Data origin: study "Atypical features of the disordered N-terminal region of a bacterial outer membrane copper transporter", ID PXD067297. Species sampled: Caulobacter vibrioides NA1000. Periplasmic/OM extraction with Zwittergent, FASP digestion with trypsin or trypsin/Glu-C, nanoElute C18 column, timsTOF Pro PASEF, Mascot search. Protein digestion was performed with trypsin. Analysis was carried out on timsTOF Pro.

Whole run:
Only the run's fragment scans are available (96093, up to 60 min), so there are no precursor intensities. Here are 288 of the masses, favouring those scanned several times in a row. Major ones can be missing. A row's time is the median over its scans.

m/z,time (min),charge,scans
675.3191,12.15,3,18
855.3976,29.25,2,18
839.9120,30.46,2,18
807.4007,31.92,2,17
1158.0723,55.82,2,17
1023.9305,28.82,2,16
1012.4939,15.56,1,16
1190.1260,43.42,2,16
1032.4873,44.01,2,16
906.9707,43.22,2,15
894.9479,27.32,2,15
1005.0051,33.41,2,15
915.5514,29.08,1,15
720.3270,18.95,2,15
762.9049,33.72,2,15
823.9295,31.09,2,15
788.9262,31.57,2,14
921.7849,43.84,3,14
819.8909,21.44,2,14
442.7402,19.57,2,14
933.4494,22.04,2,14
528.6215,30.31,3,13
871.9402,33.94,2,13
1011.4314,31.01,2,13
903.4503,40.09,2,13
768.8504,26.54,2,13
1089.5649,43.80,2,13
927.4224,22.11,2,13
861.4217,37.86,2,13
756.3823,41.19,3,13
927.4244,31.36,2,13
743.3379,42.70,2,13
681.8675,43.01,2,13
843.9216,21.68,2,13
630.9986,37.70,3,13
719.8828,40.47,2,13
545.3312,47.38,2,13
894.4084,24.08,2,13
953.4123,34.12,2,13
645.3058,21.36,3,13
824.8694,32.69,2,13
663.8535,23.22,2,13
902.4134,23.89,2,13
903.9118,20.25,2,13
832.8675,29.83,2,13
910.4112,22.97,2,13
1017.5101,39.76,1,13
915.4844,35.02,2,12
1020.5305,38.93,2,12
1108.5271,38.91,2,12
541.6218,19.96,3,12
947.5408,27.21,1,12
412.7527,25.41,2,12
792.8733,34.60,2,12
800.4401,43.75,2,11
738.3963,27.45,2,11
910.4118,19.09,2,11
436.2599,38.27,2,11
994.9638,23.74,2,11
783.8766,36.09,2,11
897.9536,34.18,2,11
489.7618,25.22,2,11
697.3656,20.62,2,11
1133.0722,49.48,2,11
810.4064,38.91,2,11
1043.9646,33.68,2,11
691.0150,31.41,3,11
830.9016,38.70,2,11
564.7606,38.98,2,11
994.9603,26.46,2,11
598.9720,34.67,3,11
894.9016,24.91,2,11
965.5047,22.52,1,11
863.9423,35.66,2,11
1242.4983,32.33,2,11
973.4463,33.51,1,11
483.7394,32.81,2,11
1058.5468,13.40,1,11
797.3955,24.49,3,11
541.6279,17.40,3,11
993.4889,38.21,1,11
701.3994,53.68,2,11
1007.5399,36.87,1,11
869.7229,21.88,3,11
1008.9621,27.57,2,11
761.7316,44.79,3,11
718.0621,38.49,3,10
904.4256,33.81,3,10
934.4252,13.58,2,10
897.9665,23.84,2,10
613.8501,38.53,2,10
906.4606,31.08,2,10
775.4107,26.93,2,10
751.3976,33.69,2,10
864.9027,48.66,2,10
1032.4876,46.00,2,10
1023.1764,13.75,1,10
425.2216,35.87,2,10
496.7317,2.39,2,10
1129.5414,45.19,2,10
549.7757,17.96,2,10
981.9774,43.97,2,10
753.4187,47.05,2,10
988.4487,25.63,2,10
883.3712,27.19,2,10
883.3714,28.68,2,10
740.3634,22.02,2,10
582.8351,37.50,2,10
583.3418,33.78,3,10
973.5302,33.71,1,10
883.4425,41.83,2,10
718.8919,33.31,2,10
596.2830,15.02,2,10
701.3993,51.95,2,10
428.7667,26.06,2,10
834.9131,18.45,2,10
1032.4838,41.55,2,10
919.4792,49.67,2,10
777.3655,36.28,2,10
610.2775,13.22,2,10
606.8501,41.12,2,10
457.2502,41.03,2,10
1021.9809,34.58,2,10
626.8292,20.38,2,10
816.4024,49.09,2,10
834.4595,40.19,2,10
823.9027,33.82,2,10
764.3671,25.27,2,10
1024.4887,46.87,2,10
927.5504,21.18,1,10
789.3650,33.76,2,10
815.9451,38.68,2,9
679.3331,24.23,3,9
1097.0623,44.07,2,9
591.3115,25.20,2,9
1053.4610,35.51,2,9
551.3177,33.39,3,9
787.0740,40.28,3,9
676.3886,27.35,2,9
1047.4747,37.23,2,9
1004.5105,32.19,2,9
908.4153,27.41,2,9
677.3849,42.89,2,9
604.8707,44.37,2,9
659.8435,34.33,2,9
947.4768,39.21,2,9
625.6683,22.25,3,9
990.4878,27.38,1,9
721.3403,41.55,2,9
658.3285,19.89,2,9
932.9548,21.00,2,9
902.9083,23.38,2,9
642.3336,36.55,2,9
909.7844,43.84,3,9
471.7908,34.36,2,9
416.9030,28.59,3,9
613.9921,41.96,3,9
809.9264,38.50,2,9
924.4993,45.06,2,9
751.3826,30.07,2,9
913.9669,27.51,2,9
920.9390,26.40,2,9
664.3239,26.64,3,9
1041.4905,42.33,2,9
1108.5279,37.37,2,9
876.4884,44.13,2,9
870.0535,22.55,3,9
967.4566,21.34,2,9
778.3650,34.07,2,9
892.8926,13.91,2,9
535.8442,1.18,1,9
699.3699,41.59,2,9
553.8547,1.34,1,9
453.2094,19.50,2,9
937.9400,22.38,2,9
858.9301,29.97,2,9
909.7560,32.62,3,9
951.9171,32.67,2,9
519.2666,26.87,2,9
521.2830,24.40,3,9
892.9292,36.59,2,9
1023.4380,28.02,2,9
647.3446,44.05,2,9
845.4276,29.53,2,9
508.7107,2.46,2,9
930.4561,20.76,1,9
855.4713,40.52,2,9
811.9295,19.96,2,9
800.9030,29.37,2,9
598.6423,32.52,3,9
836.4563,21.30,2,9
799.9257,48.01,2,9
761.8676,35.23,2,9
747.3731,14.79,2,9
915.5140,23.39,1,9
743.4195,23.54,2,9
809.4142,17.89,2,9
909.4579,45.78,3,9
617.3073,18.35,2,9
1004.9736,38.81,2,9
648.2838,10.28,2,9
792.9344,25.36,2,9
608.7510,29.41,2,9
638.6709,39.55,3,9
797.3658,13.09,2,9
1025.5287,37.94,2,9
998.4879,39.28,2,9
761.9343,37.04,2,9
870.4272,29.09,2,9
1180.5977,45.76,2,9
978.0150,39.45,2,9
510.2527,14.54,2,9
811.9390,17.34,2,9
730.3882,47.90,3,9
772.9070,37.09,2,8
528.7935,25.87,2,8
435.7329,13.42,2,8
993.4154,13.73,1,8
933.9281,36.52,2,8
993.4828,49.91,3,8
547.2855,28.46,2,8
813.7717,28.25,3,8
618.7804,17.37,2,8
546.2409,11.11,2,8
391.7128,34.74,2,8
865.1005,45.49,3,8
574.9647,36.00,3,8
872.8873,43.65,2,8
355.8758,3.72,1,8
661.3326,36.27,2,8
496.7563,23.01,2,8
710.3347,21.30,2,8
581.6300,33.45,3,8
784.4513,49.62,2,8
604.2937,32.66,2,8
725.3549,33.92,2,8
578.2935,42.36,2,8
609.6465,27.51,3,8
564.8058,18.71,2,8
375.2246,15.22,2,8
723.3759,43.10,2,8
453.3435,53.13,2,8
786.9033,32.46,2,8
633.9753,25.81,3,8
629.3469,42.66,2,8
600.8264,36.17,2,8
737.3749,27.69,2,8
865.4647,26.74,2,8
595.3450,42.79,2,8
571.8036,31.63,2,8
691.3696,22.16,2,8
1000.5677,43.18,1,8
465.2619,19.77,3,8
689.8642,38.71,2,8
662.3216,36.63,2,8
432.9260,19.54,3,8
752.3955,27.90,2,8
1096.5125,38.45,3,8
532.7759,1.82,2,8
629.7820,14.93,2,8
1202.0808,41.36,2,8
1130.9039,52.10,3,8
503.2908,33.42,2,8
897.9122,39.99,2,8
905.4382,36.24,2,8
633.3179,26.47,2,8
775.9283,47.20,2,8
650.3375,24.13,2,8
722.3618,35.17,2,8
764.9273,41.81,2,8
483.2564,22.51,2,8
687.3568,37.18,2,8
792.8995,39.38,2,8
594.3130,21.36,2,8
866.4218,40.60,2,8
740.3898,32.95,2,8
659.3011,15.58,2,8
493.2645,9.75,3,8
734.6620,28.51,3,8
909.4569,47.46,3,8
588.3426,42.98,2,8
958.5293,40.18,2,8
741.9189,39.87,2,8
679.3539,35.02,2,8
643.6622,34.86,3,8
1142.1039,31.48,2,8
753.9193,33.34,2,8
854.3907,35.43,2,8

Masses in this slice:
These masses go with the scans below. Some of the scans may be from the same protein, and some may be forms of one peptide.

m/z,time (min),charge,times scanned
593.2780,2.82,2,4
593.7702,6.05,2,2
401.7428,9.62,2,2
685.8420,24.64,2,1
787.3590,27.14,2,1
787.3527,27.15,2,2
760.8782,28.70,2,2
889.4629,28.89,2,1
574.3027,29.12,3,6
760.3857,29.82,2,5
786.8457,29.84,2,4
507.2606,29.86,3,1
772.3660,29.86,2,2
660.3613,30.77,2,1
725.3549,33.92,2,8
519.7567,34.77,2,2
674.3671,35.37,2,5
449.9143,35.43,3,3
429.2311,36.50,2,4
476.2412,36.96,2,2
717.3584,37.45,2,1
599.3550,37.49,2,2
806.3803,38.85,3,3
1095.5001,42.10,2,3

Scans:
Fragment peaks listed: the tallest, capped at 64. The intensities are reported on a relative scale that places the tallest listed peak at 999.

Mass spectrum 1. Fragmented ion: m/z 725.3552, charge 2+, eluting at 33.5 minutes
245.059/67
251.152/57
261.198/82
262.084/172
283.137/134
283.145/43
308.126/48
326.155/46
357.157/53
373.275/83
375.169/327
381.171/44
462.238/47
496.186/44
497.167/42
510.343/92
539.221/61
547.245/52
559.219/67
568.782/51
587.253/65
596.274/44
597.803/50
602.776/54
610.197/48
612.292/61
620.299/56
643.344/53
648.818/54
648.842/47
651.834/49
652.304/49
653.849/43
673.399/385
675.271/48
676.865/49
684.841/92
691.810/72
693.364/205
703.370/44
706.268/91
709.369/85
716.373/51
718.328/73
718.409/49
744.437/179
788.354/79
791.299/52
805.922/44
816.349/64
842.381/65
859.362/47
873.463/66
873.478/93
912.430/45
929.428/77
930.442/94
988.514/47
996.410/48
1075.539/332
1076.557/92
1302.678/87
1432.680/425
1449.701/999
Interpretation: M(+15.99)NLSDEAYHLIK
Assignment confidence: 99%
From: Transcription termination/antitermination protein NusG (nusG, A0A0H3CCY8)
Annotated peaks:
  245.059 b2-NH3
  262.084 b2
  357.157 b3-H2O
  373.275 y3
  375.169 b3
  510.343 y4
  539.221 b9 2+
  559.219 b5-H2O
  587.253 b10-NH3 2+
  651.834 y11 2+
  652.304 b11 2+
  673.399 y5
  706.268 b6
  744.437 y6
  873.478 y7
  988.514 y8
  1075.539 y9
  1302.678 y11
  1449.701 prec

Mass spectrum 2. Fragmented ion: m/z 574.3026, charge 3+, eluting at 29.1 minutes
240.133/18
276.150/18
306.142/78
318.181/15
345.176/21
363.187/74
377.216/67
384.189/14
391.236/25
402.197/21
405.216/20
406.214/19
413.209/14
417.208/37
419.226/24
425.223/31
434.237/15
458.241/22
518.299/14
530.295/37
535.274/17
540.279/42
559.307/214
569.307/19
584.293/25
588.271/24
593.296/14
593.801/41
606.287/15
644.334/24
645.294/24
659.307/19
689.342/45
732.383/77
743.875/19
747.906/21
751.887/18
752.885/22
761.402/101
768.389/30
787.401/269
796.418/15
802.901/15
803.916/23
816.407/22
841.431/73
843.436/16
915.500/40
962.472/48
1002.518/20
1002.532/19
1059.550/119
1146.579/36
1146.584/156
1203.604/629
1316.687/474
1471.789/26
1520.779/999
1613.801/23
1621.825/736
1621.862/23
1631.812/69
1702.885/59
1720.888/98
Interpretation: VTGFLGSGSKPMPVSEK
Assignment confidence: 99%
From: Transcription termination/antitermination protein NusG (nusG, A0A0H3CCY8)
Annotated peaks:
  240.133 b3-H2O
  306.142 internal TGF
  318.181 internal GFL
  345.176 y3-H2O
  363.187 y3
  377.216 a4
  405.216 b4
  419.226 internal TGFL
  425.223 internal PMPV
  518.299 b5
  559.307 y5
  593.296 y12-H2O 2+
  644.334 b7-H2O
  732.383 y14 2+
  751.887 y15-H2O 2+
  787.401 y7
  802.901 y16-NH3 2+
  915.500 y8
  1002.532 y9
  1059.550 y10
  1146.584 y11
  1203.604 y12
  1316.687 y13
  1520.779 y15
  1621.825 y16
  1720.888 prec

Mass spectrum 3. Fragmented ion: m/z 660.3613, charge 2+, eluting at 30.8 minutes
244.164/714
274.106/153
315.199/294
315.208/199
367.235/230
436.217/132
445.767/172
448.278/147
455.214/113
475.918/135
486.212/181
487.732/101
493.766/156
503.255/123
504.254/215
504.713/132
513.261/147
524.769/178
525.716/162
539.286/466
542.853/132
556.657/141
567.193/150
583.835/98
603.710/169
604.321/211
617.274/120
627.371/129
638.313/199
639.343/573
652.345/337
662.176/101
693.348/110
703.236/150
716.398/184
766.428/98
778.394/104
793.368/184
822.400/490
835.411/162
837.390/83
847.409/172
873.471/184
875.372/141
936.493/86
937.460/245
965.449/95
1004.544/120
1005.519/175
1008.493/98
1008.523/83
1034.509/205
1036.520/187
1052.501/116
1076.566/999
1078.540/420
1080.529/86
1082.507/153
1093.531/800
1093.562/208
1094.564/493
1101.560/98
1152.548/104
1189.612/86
Interpretation: IIGTIEEGVAAPK with a sodium ion in place of a proton (+21.982 Da) (unlocalised)
Assignment confidence: 90%
From: Transcription termination/antitermination protein NusG (nusG, A0A0H3CCY8)
Annotated peaks:
  244.164 y2
  315.199 y3
  367.235 b4-H2O
  627.371 b6
  693.348 y7
  778.394 b7
  822.400 y8
  835.411 b8
  1005.519 b10
  1036.520 y10
  1076.566 b11
  1093.562 y11
  1189.612 y12-NH3

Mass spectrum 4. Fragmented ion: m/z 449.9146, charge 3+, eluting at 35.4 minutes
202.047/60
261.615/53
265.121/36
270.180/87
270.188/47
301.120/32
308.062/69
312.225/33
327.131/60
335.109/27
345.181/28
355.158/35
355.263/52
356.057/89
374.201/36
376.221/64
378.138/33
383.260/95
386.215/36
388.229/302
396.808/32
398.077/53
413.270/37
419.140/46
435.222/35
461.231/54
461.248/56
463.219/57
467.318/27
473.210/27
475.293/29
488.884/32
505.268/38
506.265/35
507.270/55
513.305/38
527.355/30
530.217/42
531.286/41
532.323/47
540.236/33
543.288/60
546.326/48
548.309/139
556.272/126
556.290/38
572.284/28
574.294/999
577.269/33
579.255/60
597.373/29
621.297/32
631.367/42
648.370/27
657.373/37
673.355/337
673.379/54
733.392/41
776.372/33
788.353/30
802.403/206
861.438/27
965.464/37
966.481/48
Interpretation: AVVLYEVGENVR
Assignment confidence: 99%
From: Transcription termination/antitermination protein NusG (nusG, A0A0H3CCY8)
Annotated peaks:
  270.180 b3
  312.225 internal VVL
  376.221 internal VLY
  383.260 b4
  388.229 y3
  475.293 internal VVLY
  546.326 b5
  574.294 y5
  673.355 y6
  802.403 y7
  965.464 y8

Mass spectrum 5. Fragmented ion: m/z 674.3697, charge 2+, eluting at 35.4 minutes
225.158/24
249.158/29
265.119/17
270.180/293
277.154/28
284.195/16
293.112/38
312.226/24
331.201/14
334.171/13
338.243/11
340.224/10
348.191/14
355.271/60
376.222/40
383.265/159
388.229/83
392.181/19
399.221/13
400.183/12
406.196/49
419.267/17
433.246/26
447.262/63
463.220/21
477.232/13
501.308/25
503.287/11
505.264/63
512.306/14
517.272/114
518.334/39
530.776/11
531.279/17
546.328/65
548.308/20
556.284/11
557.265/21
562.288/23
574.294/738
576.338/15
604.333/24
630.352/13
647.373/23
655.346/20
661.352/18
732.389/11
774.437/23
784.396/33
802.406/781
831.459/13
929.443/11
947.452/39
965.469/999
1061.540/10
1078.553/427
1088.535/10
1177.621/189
The same neutral mass as scan 4, in a different charge state and at about the same time. The peaks in common include that scan's b3, b4, b5, y3, y5, y7 and y8.
Interpretation: AVVLYEVGENVR
Assignment confidence: 99%
From: Transcription termination/antitermination protein NusG (nusG, A0A0H3CCY8)
Annotated peaks:
  249.158 internal LY-CO
  265.119 internal YE-CO
  270.180 b3
  277.154 internal LY
  293.112 internal YE
  312.226 internal VVL
  355.271 a4
  376.222 internal VLY
  383.265 b4
  388.229 y3
  392.181 internal YEV
  400.183 internal VGEN
  406.196 internal LYE
  505.264 internal VLYE
  517.272 y4
  518.334 a5
  530.776 y9-H2O 2+
  546.328 b5
  556.284 y5-H2O
  557.265 y5-NH3
  574.294 y5
  655.346 y6-H2O
  774.437 b7
  784.396 y7-H2O
  802.406 y7
  831.459 b8
  947.452 y8-H2O
  965.469 y8
  1078.553 y9
  1177.621 y10

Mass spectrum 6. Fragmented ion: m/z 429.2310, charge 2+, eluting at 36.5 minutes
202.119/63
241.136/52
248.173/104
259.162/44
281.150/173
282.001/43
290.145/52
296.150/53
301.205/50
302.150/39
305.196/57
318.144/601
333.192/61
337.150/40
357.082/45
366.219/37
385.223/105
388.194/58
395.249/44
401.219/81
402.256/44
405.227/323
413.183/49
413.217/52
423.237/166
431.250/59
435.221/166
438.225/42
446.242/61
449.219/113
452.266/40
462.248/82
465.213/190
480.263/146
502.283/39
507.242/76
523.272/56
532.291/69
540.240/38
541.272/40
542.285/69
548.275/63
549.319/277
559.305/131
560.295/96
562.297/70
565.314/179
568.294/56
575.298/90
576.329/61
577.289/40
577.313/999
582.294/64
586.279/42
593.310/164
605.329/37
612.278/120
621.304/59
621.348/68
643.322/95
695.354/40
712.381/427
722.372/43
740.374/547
Interpretation: KFFPGYV
Assignment confidence: 85%
From: Transcription termination/antitermination protein NusG (nusG, A0A0H3CCY8)
Annotated peaks:
  248.173 a2
  281.150 y2
  302.150 internal FPG
  318.144 internal PGY
  395.249 a3
  405.227 b3-H2O
  423.237 b3
  435.221 y4
  449.219 internal FFPG
  465.213 internal FPGY
  502.283 b4-H2O
  549.319 a5
  559.305 b5-H2O
  577.313 b5
  582.294 y5
  712.381 a6
  722.372 b6-H2O
  740.374 b6

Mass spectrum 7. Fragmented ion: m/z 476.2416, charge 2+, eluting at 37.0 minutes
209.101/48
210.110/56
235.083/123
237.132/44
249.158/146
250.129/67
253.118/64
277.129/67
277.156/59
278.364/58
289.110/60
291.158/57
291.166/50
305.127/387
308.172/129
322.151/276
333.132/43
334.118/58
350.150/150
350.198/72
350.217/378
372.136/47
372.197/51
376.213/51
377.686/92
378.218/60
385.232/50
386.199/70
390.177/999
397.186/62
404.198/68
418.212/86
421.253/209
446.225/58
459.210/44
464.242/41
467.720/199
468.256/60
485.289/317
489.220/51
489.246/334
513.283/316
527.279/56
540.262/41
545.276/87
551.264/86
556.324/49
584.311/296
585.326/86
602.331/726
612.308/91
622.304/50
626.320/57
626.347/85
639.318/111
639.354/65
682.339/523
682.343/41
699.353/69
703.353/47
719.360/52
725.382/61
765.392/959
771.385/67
Interpretation: WYIVHAY
Assignment confidence: 99%
From: Transcription termination/antitermination protein NusG (nusG, A0A0H3CCY8)
Annotated peaks:
  237.132 internal VH
  249.158 internal YI-CO
  253.118 y2
  277.156 internal YI
  308.172 internal VHA
  322.151 a2
  350.150 b2
  350.217 internal IVH
  390.177 y3
  421.253 internal IVHA
  489.246 y4
  513.283 internal YIVH
  602.331 y5
  765.392 y6

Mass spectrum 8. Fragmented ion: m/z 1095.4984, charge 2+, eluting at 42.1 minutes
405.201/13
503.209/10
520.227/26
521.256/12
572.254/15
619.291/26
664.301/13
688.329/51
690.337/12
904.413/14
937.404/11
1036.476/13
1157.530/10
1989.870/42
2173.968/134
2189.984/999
Interpretation: VTDGPFASFNGSVEYVDEEK
Assignment confidence: 90%
From: Transcription termination/antitermination protein NusG (nusG, A0A0H3CCY8)
Annotated peaks:
  405.201 y3
  520.227 y4
  619.291 y5
  688.329 b7
  904.413 b9-H2O
  1036.476 b10
  1989.870 y18
  2189.984 prec

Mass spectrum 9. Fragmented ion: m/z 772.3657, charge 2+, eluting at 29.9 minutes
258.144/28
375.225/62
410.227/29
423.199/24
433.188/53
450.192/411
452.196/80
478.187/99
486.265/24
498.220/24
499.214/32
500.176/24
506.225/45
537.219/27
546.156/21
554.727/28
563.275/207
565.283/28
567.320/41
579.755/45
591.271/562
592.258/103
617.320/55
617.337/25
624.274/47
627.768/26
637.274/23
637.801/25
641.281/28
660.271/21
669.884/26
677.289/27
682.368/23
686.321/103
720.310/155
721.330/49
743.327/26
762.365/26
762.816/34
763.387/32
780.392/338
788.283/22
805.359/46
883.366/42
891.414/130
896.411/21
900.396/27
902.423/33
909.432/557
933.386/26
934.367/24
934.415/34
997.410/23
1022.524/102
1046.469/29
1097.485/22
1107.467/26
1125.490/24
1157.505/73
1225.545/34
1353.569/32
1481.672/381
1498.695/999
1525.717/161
Interpretation: ATPVELEYNQVEK, carrying an aluminium ion in place of three protons (+23.958 Da) at an undetermined site
Assignment confidence: 90%
From: Transcription termination/antitermination protein NusG (nusG, A0A0H3CCY8)
Annotated peaks:
  258.144 y2-H2O
  375.225 y3
  486.265 y4-NH3
  579.755 y9-NH3 2+
  592.258 internal PVE(+23.96)LE
  617.320 y5
  637.801 y10 2+
  686.321 y11 2+
  762.365 y6-H2O
  780.392 y6
  891.414 y7-H2O
  909.432 y7
  1022.524 y8
  1157.505 y9-H2O

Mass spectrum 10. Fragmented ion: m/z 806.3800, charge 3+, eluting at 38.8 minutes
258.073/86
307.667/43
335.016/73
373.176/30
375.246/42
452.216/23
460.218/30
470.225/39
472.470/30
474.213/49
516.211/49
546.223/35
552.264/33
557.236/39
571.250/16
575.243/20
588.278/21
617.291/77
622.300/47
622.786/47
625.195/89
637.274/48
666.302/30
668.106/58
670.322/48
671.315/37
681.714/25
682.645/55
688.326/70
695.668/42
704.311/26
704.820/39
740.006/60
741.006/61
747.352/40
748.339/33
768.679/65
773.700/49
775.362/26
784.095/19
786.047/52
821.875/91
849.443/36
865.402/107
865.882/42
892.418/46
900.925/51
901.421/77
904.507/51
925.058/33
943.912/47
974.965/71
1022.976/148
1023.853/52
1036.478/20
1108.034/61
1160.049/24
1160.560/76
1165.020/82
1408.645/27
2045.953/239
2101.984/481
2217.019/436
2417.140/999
Compared with scan 8, this peptide measures about 227.14 Da heavier. Recurring here: that scan's b7 and b10. Shifted by that mass: that scan's y4 to 747.352 (y6 here), y18 to 2217.019 (y20 here).
Interpretation: VTDGPFASFNGSVEYVDEEKAR
Assignment confidence: 90%
From: Transcription termination/antitermination protein NusG (nusG, A0A0H3CCY8)
Annotated peaks:
  307.667 y5-H2O 2+
  373.176 b4
  452.216 b5-H2O
  470.225 b5
  617.291 b6
  670.322 b7-H2O
  688.326 b7
  747.352 y6
  775.362 b8
  821.875 y14 2+
  865.402 y15 2+
  892.418 y16-NH3 2+
  900.925 y16 2+
  901.421 y16 2+ isotope
  1022.976 y18 2+
  1036.478 b10
  1408.645 b14
  2101.984 y19
  2217.019 y20
  2417.140 prec

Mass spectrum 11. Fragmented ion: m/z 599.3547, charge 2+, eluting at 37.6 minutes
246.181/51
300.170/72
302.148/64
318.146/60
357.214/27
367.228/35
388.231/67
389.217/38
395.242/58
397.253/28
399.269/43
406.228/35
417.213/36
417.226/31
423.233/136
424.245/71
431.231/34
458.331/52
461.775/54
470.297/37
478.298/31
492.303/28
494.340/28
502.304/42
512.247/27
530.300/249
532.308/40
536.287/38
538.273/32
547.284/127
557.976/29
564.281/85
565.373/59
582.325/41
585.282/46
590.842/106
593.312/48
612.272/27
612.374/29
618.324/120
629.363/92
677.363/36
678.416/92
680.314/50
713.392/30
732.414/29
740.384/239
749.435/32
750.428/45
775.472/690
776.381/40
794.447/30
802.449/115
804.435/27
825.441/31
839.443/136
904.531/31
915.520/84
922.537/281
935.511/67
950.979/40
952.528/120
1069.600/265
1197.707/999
Compared with scan 6, this peptide measures about 340.25 Da heavier. The peaks in common include that scan's b3 and b6. Shifted by that mass: that scan's y4 to 775.472 (y7 here), y5 to 922.537 (y8 here).
Interpretation: KFFPGYVLVK
Assignment confidence: 99%
From: Transcription termination/antitermination protein NusG (nusG, A0A0H3CCY8)
Annotated peaks:
  246.181 y2
  302.148 internal FPG
  318.146 internal PGY
  395.242 a3
  417.213 internal PGYV
  423.233 b3
  458.331 y4
  461.775 y8 2+
  590.842 prec-NH3 2+
  629.363 internal PGYVLV
  678.416 y6
  740.384 b6
  775.472 y7
  839.443 b7
  922.537 y8
  935.511 b8-NH3
  952.528 b8
  1069.600 y9
  1197.707 prec

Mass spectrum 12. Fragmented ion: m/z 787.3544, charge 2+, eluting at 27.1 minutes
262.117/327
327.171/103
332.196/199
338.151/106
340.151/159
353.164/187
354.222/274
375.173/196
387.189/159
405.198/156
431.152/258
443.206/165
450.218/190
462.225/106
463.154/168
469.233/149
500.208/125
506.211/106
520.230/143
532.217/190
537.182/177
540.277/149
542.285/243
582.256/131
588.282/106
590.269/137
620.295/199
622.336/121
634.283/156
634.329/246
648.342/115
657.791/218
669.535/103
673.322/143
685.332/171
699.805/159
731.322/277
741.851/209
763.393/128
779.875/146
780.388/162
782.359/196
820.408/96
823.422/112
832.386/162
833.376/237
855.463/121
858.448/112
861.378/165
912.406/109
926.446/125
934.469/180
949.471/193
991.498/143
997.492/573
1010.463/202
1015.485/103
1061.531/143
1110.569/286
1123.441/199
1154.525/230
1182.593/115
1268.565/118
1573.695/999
Interpretation: ASFNGSVEYVDEEK
Assignment confidence: 90%
From: Transcription termination/antitermination protein NusG (nusG, A0A0H3CCY8)
Annotated peaks:
  387.189 y3-H2O
  405.198 y3
  520.230 y4
  699.805 y12-NH3 2+
  782.359 y6
  1010.463 y8
  1154.525 y10
  1268.565 y11
  1573.695 prec

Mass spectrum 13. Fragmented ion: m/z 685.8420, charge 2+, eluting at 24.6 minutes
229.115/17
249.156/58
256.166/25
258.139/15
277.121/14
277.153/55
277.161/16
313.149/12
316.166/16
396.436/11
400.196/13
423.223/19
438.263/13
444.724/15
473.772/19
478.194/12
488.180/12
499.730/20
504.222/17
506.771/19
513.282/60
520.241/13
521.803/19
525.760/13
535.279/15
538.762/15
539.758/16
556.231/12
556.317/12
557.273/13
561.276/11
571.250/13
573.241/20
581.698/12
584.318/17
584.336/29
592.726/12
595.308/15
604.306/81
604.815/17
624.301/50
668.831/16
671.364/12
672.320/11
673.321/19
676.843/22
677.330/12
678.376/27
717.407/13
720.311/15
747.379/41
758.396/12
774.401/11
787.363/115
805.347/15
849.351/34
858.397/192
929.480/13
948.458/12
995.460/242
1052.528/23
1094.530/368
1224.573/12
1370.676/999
Interpretation: YIVHAYSNFEK
Assignment confidence: 99%
From: Transcription termination/antitermination protein NusG (nusG, A0A0H3CCY8)
Annotated peaks:
  249.156 a2
  277.153 b2
  423.223 y3
  478.194 internal SNFE
  513.282 b4
  520.241 y4-NH3
  538.762 y9-H2O 2+
  539.758 b9-NH3 2+
  584.318 b5
  595.308 y10-H2O 2+
  604.306 y10 2+
  624.301 y5
  676.843 prec-H2O 2+
  677.330 prec-NH3 2+
  747.379 b6
  787.363 y6
  858.397 y7
  948.458 b8
  995.460 y8
  1094.530 y9
  1224.573 b10
  1370.676 prec

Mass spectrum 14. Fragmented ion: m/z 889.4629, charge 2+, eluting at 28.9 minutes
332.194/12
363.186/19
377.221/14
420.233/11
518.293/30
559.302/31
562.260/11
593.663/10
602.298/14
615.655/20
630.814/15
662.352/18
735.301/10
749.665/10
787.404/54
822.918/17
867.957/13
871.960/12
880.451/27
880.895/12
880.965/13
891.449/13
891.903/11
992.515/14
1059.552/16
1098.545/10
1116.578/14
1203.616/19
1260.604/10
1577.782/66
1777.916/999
Relative to scan 2, the neutral mass is about 57.03 Da heavier. The peaks in common include scan 2's b5, y3, y5 and y7. Moved by the same mass: scan 2's y9 to 1059.552, y10 to 1116.578, y11 to 1203.616, y12 to 1260.604, y15 to 1577.782.
Interpretation: VTGFLGSGSK(+57.02)PMPVSEK
Assignment confidence: 75%
From: Transcription termination/antitermination protein NusG (nusG, A0A0H3CCY8), if the peptide is right
Annotated peaks:
  363.186 y3
  518.293 b5
  559.302 y5
  602.298 y11 2+
  630.814 y12 2+
  662.352 b7
  787.404 y7
  880.451 prec-H2O 2+
  880.965 prec-NH3 2+
  1059.552 y9
  1098.545 y10-H2O
  1116.578 y10
  1203.616 y11
  1260.604 y12
  1577.782 y15
  1777.916 prec

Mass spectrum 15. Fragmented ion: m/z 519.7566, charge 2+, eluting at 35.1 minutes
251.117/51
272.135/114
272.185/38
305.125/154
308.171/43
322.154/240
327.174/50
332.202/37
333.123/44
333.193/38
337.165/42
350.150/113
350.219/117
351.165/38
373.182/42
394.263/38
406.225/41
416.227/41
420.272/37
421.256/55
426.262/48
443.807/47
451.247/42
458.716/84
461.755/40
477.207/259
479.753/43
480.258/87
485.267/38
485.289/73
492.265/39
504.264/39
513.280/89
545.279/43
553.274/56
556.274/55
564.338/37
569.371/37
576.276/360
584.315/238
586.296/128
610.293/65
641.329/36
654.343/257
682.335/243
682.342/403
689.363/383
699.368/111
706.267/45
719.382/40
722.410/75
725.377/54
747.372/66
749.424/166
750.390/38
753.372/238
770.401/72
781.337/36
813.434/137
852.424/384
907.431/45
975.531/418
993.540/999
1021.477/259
Compared with scan 7, the neutral mass is about 87.03 Da heavier. Recurring here: scan 7's b2. Shifted by that mass: scan 7's y3 to 477.207 (y4 here), y4 to 576.276 (y5 here), y5 to 689.363 (y6 here), y6 to 852.424 (y7 here).
Interpretation: WYIVHAYS
Assignment confidence: 99%
From: Transcription termination/antitermination protein NusG (nusG, A0A0H3CCY8)
Annotated peaks:
  308.171 internal VHA
  322.154 a2
  350.150 b2
  350.219 internal IVH
  421.256 internal IVHA
  477.207 y4
  513.280 internal YIVH
  576.276 y5
  689.363 y6
  699.368 b5
  770.401 b6
  852.424 y7

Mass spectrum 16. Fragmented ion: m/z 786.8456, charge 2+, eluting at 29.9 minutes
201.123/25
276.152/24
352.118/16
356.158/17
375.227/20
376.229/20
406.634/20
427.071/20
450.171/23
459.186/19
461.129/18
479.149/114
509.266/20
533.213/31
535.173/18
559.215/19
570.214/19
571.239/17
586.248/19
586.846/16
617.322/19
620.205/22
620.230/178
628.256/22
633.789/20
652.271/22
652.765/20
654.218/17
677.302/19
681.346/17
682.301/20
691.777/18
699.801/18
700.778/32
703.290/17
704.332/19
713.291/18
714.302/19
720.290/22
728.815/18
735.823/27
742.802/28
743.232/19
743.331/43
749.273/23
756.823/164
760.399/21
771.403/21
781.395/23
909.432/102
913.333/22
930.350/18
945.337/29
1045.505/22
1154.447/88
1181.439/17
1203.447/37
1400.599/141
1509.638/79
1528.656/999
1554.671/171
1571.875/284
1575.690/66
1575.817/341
Interpretation: ATPVELEYNQVEK and an iron(III) ion in place of three protons (+52.911 Da), position not fixed by the fragments
Assignment confidence: 40%
From: Transcription termination/antitermination protein NusG (nusG, A0A0H3CCY8), if the peptide is right
Annotated peaks:
  276.152 y2
  375.227 y3
  617.322 y5
  652.271 y10 2+
  742.802 y12-NH3 2+
  909.432 y7
  1181.439 b10-NH3
  1400.599 y11

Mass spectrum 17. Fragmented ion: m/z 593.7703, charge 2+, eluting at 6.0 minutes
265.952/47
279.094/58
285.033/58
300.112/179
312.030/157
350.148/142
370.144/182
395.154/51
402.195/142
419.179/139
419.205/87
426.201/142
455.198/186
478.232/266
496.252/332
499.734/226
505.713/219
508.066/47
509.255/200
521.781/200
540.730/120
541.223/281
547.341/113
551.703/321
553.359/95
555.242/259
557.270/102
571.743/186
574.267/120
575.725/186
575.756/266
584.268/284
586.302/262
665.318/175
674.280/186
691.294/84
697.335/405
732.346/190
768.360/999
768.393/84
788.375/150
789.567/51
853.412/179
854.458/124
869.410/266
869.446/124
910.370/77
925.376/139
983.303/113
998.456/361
Interpretation: STETASNPN(+0.98)HK
Assignment confidence: 65%
From: Transcription termination/antitermination protein NusG (nusG, A0A0H3CCY8), if the peptide is right
Annotated peaks:
  350.148 internal PN(+0.98)H
  419.179 b4
  426.201 y8-H2O 2+
  496.252 y4
  499.734 y9 2+
  691.294 b7
  697.335 y6
  768.360 y7
  869.410 y8
  998.456 y9

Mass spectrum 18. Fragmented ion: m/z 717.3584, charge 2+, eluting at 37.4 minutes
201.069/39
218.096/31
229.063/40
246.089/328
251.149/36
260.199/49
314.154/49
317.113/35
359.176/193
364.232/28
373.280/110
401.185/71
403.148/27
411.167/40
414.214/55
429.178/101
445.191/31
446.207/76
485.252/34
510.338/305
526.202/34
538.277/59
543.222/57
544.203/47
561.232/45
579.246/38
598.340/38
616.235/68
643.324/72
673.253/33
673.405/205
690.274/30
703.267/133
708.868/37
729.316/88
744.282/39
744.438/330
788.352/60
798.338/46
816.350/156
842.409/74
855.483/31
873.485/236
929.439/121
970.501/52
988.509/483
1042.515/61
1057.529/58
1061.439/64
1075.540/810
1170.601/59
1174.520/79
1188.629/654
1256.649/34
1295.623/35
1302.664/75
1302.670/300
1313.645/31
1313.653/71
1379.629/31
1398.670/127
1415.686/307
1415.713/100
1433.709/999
Against scan 1, the neutral mass is about 15.99 Da lighter. Recurring here: that scan's y3, y4, y5, y6, y7, y8, y9 and y11. Moved by the same mass: that scan's b2 to 246.089, b3 to 359.176, b6 to 690.274.
Interpretation: MNLSDEAYHLIK
Assignment confidence: 99%
From: Transcription termination/antitermination protein NusG (nusG, A0A0H3CCY8)
Annotated peaks:
  218.096 a2
  229.063 b2-NH3
  246.089 b2
  251.149 internal HL
  260.199 y2
  359.176 b3
  364.232 internal HLI
  373.280 y3
  403.148 internal SDEA
  414.214 internal YHL
  429.178 b4-NH3
  445.191 internal LSDE
  446.207 b4
  485.252 internal AYHL
  510.338 y4
  538.277 y9 2+
  543.222 b5-H2O
  544.203 b5-NH3
  561.232 b5
  579.246 b10-NH3 2+
  643.324 y11-NH3 2+
  673.253 b6-NH3
  673.405 y5
  690.274 b6
  744.282 b7-NH3
  744.438 y6
  855.483 y7-H2O
  873.485 y7
  970.501 y8-H2O
  988.509 y8
  1057.529 y9-H2O
  1061.439 b9
  1075.540 y9
  1170.601 y10-H2O
  1174.520 b10
  1188.629 y10
  1302.670 y11
  1433.709 prec

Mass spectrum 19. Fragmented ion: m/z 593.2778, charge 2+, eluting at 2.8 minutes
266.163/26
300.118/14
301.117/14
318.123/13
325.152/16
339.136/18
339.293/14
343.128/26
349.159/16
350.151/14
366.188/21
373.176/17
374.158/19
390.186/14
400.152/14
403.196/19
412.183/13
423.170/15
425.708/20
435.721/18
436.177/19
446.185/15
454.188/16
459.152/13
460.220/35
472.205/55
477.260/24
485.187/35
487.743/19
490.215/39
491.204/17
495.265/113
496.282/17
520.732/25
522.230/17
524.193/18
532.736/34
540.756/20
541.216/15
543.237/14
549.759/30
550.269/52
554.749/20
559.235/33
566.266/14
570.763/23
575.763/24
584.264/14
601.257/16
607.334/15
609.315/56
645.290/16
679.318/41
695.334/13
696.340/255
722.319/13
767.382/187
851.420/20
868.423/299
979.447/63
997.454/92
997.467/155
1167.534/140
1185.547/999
Interpretation: STETASNPNHK
Assignment confidence: 99%
From: Transcription termination/antitermination protein NusG (nusG, A0A0H3CCY8)
Annotated peaks:
  300.118 b3-H2O
  349.159 internal PNH
  425.708 y8-H2O 2+
  472.205 b5-H2O
  490.215 b5
  495.265 y4
  540.756 y10-H2O 2+
  549.759 y10 2+
  559.235 b6-H2O
  584.264 prec-H2O 2+
  609.315 y5
  679.318 y6-NH3
  696.340 y6
  767.382 y7
  868.423 y8
  979.447 y9-H2O
  997.467 y9
  1185.547 prec

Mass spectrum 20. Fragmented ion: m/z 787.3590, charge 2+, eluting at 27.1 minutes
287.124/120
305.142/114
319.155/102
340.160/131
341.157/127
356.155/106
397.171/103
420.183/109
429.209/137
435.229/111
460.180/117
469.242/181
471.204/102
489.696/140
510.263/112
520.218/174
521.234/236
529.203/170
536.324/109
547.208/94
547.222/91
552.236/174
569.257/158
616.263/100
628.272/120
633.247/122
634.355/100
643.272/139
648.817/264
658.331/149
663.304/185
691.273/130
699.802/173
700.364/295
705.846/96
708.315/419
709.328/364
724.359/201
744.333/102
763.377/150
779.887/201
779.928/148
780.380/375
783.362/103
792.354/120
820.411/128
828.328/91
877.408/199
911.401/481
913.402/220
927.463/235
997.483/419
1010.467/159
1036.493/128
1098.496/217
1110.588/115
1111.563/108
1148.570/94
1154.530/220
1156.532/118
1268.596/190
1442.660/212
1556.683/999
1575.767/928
The same precursor as scan 12 and at about the same time. Recurring here: that scan's y4, y8 and y10.
Interpretation: ASFNGSVEYVDEEK
Assignment confidence: 75%
From: Transcription termination/antitermination protein NusG (nusG, A0A0H3CCY8), if the peptide is right
Annotated peaks:
  420.183 b4
  460.180 b5-NH3
  520.218 y4
  547.208 b6-NH3
  569.257 y10-NH3 2+
  663.304 b7
  699.802 y12-NH3 2+
  708.315 y12 2+
  792.354 b8
  911.401 y7
  1010.467 y8
  1036.493 b10-H2O
  1154.530 y10

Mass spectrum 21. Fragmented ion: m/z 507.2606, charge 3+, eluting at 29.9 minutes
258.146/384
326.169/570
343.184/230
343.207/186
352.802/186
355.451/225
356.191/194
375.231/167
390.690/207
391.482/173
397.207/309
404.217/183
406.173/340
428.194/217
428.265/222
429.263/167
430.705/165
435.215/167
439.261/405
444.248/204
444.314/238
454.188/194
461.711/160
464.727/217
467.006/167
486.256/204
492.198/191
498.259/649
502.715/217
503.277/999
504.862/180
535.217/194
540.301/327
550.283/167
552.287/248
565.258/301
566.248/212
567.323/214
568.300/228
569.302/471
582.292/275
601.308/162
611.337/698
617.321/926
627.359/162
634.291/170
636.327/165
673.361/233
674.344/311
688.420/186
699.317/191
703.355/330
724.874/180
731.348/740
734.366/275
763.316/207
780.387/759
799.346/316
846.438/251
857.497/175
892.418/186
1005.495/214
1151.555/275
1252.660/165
Relative to scan 9, this peptide measures about 23.96 Da lighter. The peaks in common include scan 9's y3, y5 and y6. Shifted by that mass, divided by the ion's charge: that scan's y11 2+ to 674.344.
Interpretation: ATPVELEYNQVEK
Assignment confidence: 99%
From: Transcription termination/antitermination protein NusG (nusG, A0A0H3CCY8)
Annotated peaks:
  258.146 y2-H2O
  326.169 internal PVE
  375.231 y3
  406.173 internal YNQ
  486.256 y4-NH3
  498.259 b5
  503.277 y4
  535.217 internal EYNQ
  568.300 internal PVELE
  611.337 b6
  617.321 y5
  674.344 y11 2+
  724.874 y12 2+
  780.387 y6
  892.418 y7-NH3
  1005.495 y8-NH3
  1151.555 y9

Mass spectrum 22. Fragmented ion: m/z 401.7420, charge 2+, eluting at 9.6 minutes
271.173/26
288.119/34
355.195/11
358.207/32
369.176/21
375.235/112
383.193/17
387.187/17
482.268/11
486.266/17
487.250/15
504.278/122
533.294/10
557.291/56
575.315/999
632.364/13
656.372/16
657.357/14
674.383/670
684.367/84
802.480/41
Interpretation: KVAESIR
Assignment confidence: 99%
From: Transcription termination/antitermination protein NusG (nusG, A0A0H3CCY8)
Annotated peaks:
  271.173 y2-NH3
  288.119 internal AES
  358.207 y3-NH3
  375.235 y3
  387.187 internal VAES
  486.266 y4-H2O
  487.250 y4-NH3
  504.278 y4
  575.315 y5
  656.372 y6-H2O
  657.357 y6-NH3
  674.383 y6
  802.480 prec

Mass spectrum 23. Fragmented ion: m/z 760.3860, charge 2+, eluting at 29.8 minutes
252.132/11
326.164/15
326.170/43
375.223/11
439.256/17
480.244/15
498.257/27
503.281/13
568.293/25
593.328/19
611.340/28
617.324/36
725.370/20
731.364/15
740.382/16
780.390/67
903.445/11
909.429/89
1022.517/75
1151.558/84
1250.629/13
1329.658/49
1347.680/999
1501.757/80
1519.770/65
The same neutral mass as scan 21, at another charge and at about the same time. Shared peaks include scan 21's b5, b6, y3, y4, y5, y6 and y9.
Interpretation: ATPVELEYNQVEK
Assignment confidence: 99%
From: Transcription termination/antitermination protein NusG (nusG, A0A0H3CCY8)
Annotated peaks:
  252.132 b3-H2O
  326.170 internal PVE
  375.223 y3
  439.256 internal PVEL
  480.244 b5-H2O
  498.257 b5
  503.281 y4
  568.293 internal PVELE
  593.328 b6-H2O
  611.340 b6
  617.324 y5
  731.364 internal PVELEY
  740.382 b7
  780.390 y6
  903.445 b8
  909.429 y7
  1022.517 y8
  1151.558 y9
  1250.629 y10
  1329.658 y11-H2O
  1347.680 y11
  1519.770 prec

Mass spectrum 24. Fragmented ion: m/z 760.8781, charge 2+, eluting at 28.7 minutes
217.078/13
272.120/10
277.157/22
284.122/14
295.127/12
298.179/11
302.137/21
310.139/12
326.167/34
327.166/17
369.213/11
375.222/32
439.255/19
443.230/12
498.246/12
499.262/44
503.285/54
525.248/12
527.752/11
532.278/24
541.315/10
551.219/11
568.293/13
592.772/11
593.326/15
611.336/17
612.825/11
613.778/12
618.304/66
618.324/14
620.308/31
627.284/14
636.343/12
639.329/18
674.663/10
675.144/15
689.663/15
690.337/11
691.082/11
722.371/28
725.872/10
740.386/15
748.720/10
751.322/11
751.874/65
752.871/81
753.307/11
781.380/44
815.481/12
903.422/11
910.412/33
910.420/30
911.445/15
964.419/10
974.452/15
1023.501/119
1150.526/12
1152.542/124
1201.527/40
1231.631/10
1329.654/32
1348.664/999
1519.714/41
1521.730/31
Against scan 21, this peptide measures about 0.98 Da heavier. Shared peaks include scan 21's b6, y3 and y4. Shifted by that mass: that scan's y5 to 618.304, y6 to 781.380, y9 to 1152.542.
Interpretation: ATPVELEYN(+0.98)QVEK
Assignment confidence: 95%
From: Transcription termination/antitermination protein NusG (nusG, A0A0H3CCY8)
Annotated peaks:
  298.179 internal TPV
  369.213 b4
  375.222 y3
  439.255 internal PVEL
  498.246 b5
  503.285 y4
  593.326 b6-H2O
  611.336 b6
  618.304 y5
  722.371 b7-H2O
  740.386 b7
  751.874 prec-H2O 2+
  781.380 y6
  910.412 y7
  1023.501 y8
  1152.542 y9
  1348.664 y11

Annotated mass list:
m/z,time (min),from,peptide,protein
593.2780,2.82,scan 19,STETASNPNHK,nusG
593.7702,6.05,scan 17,STETASNPN(+0.98)HK (uncertain),"nusG, if the peptide is right"
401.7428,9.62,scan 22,KVAESIR,nusG
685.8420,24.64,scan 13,YIVHAYSNFEK,nusG
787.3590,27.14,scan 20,ASFNGSVEYVDEEK (uncertain),"nusG, if the peptide is right"
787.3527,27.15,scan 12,ASFNGSVEYVDEEK,nusG
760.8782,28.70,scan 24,ATPVELEYN(+0.98)QVEK,nusG
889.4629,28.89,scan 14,VTGFLGSGSK(+57.02)PMPVSEK (uncertain),"nusG, if the peptide is right"
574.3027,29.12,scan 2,VTGFLGSGSKPMPVSEK,nusG
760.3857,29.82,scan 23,ATPVELEYNQVEK,nusG
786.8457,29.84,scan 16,"ATPVELEYNQVEK and an iron(III) ion in place of three protons (+52.911 Da), position not fixed by the fragments (only a guess)","nusG, if the peptide is right"
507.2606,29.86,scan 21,ATPVELEYNQVEK,nusG
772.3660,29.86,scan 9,"ATPVELEYNQVEK and an aluminium ion in place of three protons (+23.958 Da), position not fixed by the fragments",nusG
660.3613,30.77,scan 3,IIGTIEEGVAAPK with a sodium ion in place of a proton (+21.982 Da); the site is not settled,nusG
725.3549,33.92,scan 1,M(+15.99)NLSDEAYHLIK,nusG
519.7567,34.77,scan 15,WYIVHAYS,nusG
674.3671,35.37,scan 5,AVVLYEVGENVR,nusG
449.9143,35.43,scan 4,AVVLYEVGENVR,nusG
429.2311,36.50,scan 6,KFFPGYV,nusG
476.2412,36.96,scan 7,WYIVHAY,nusG
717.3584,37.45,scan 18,MNLSDEAYHLIK,nusG
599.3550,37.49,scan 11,KFFPGYVLVK,nusG
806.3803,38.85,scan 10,VTDGPFASFNGSVEYVDEEKAR,nusG
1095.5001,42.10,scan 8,VTDGPFASFNGSVEYVDEEK,nusG

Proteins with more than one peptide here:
- Scans 1, 2, 3, 4, 5, 6, 7, 8, 9, 10, 11, 12, 13, 15, 18, 19, 21, 22, 23 and 24: 15 peptides of Transcription termination/antitermination protein NusG (nusG, A0A0H3CCY8). These scans cover residues 2-31, 67-88, 93-109, 114-160 and 171-183 of its 185 residues. Scans 14, 16, 17 and 20 may belong here too.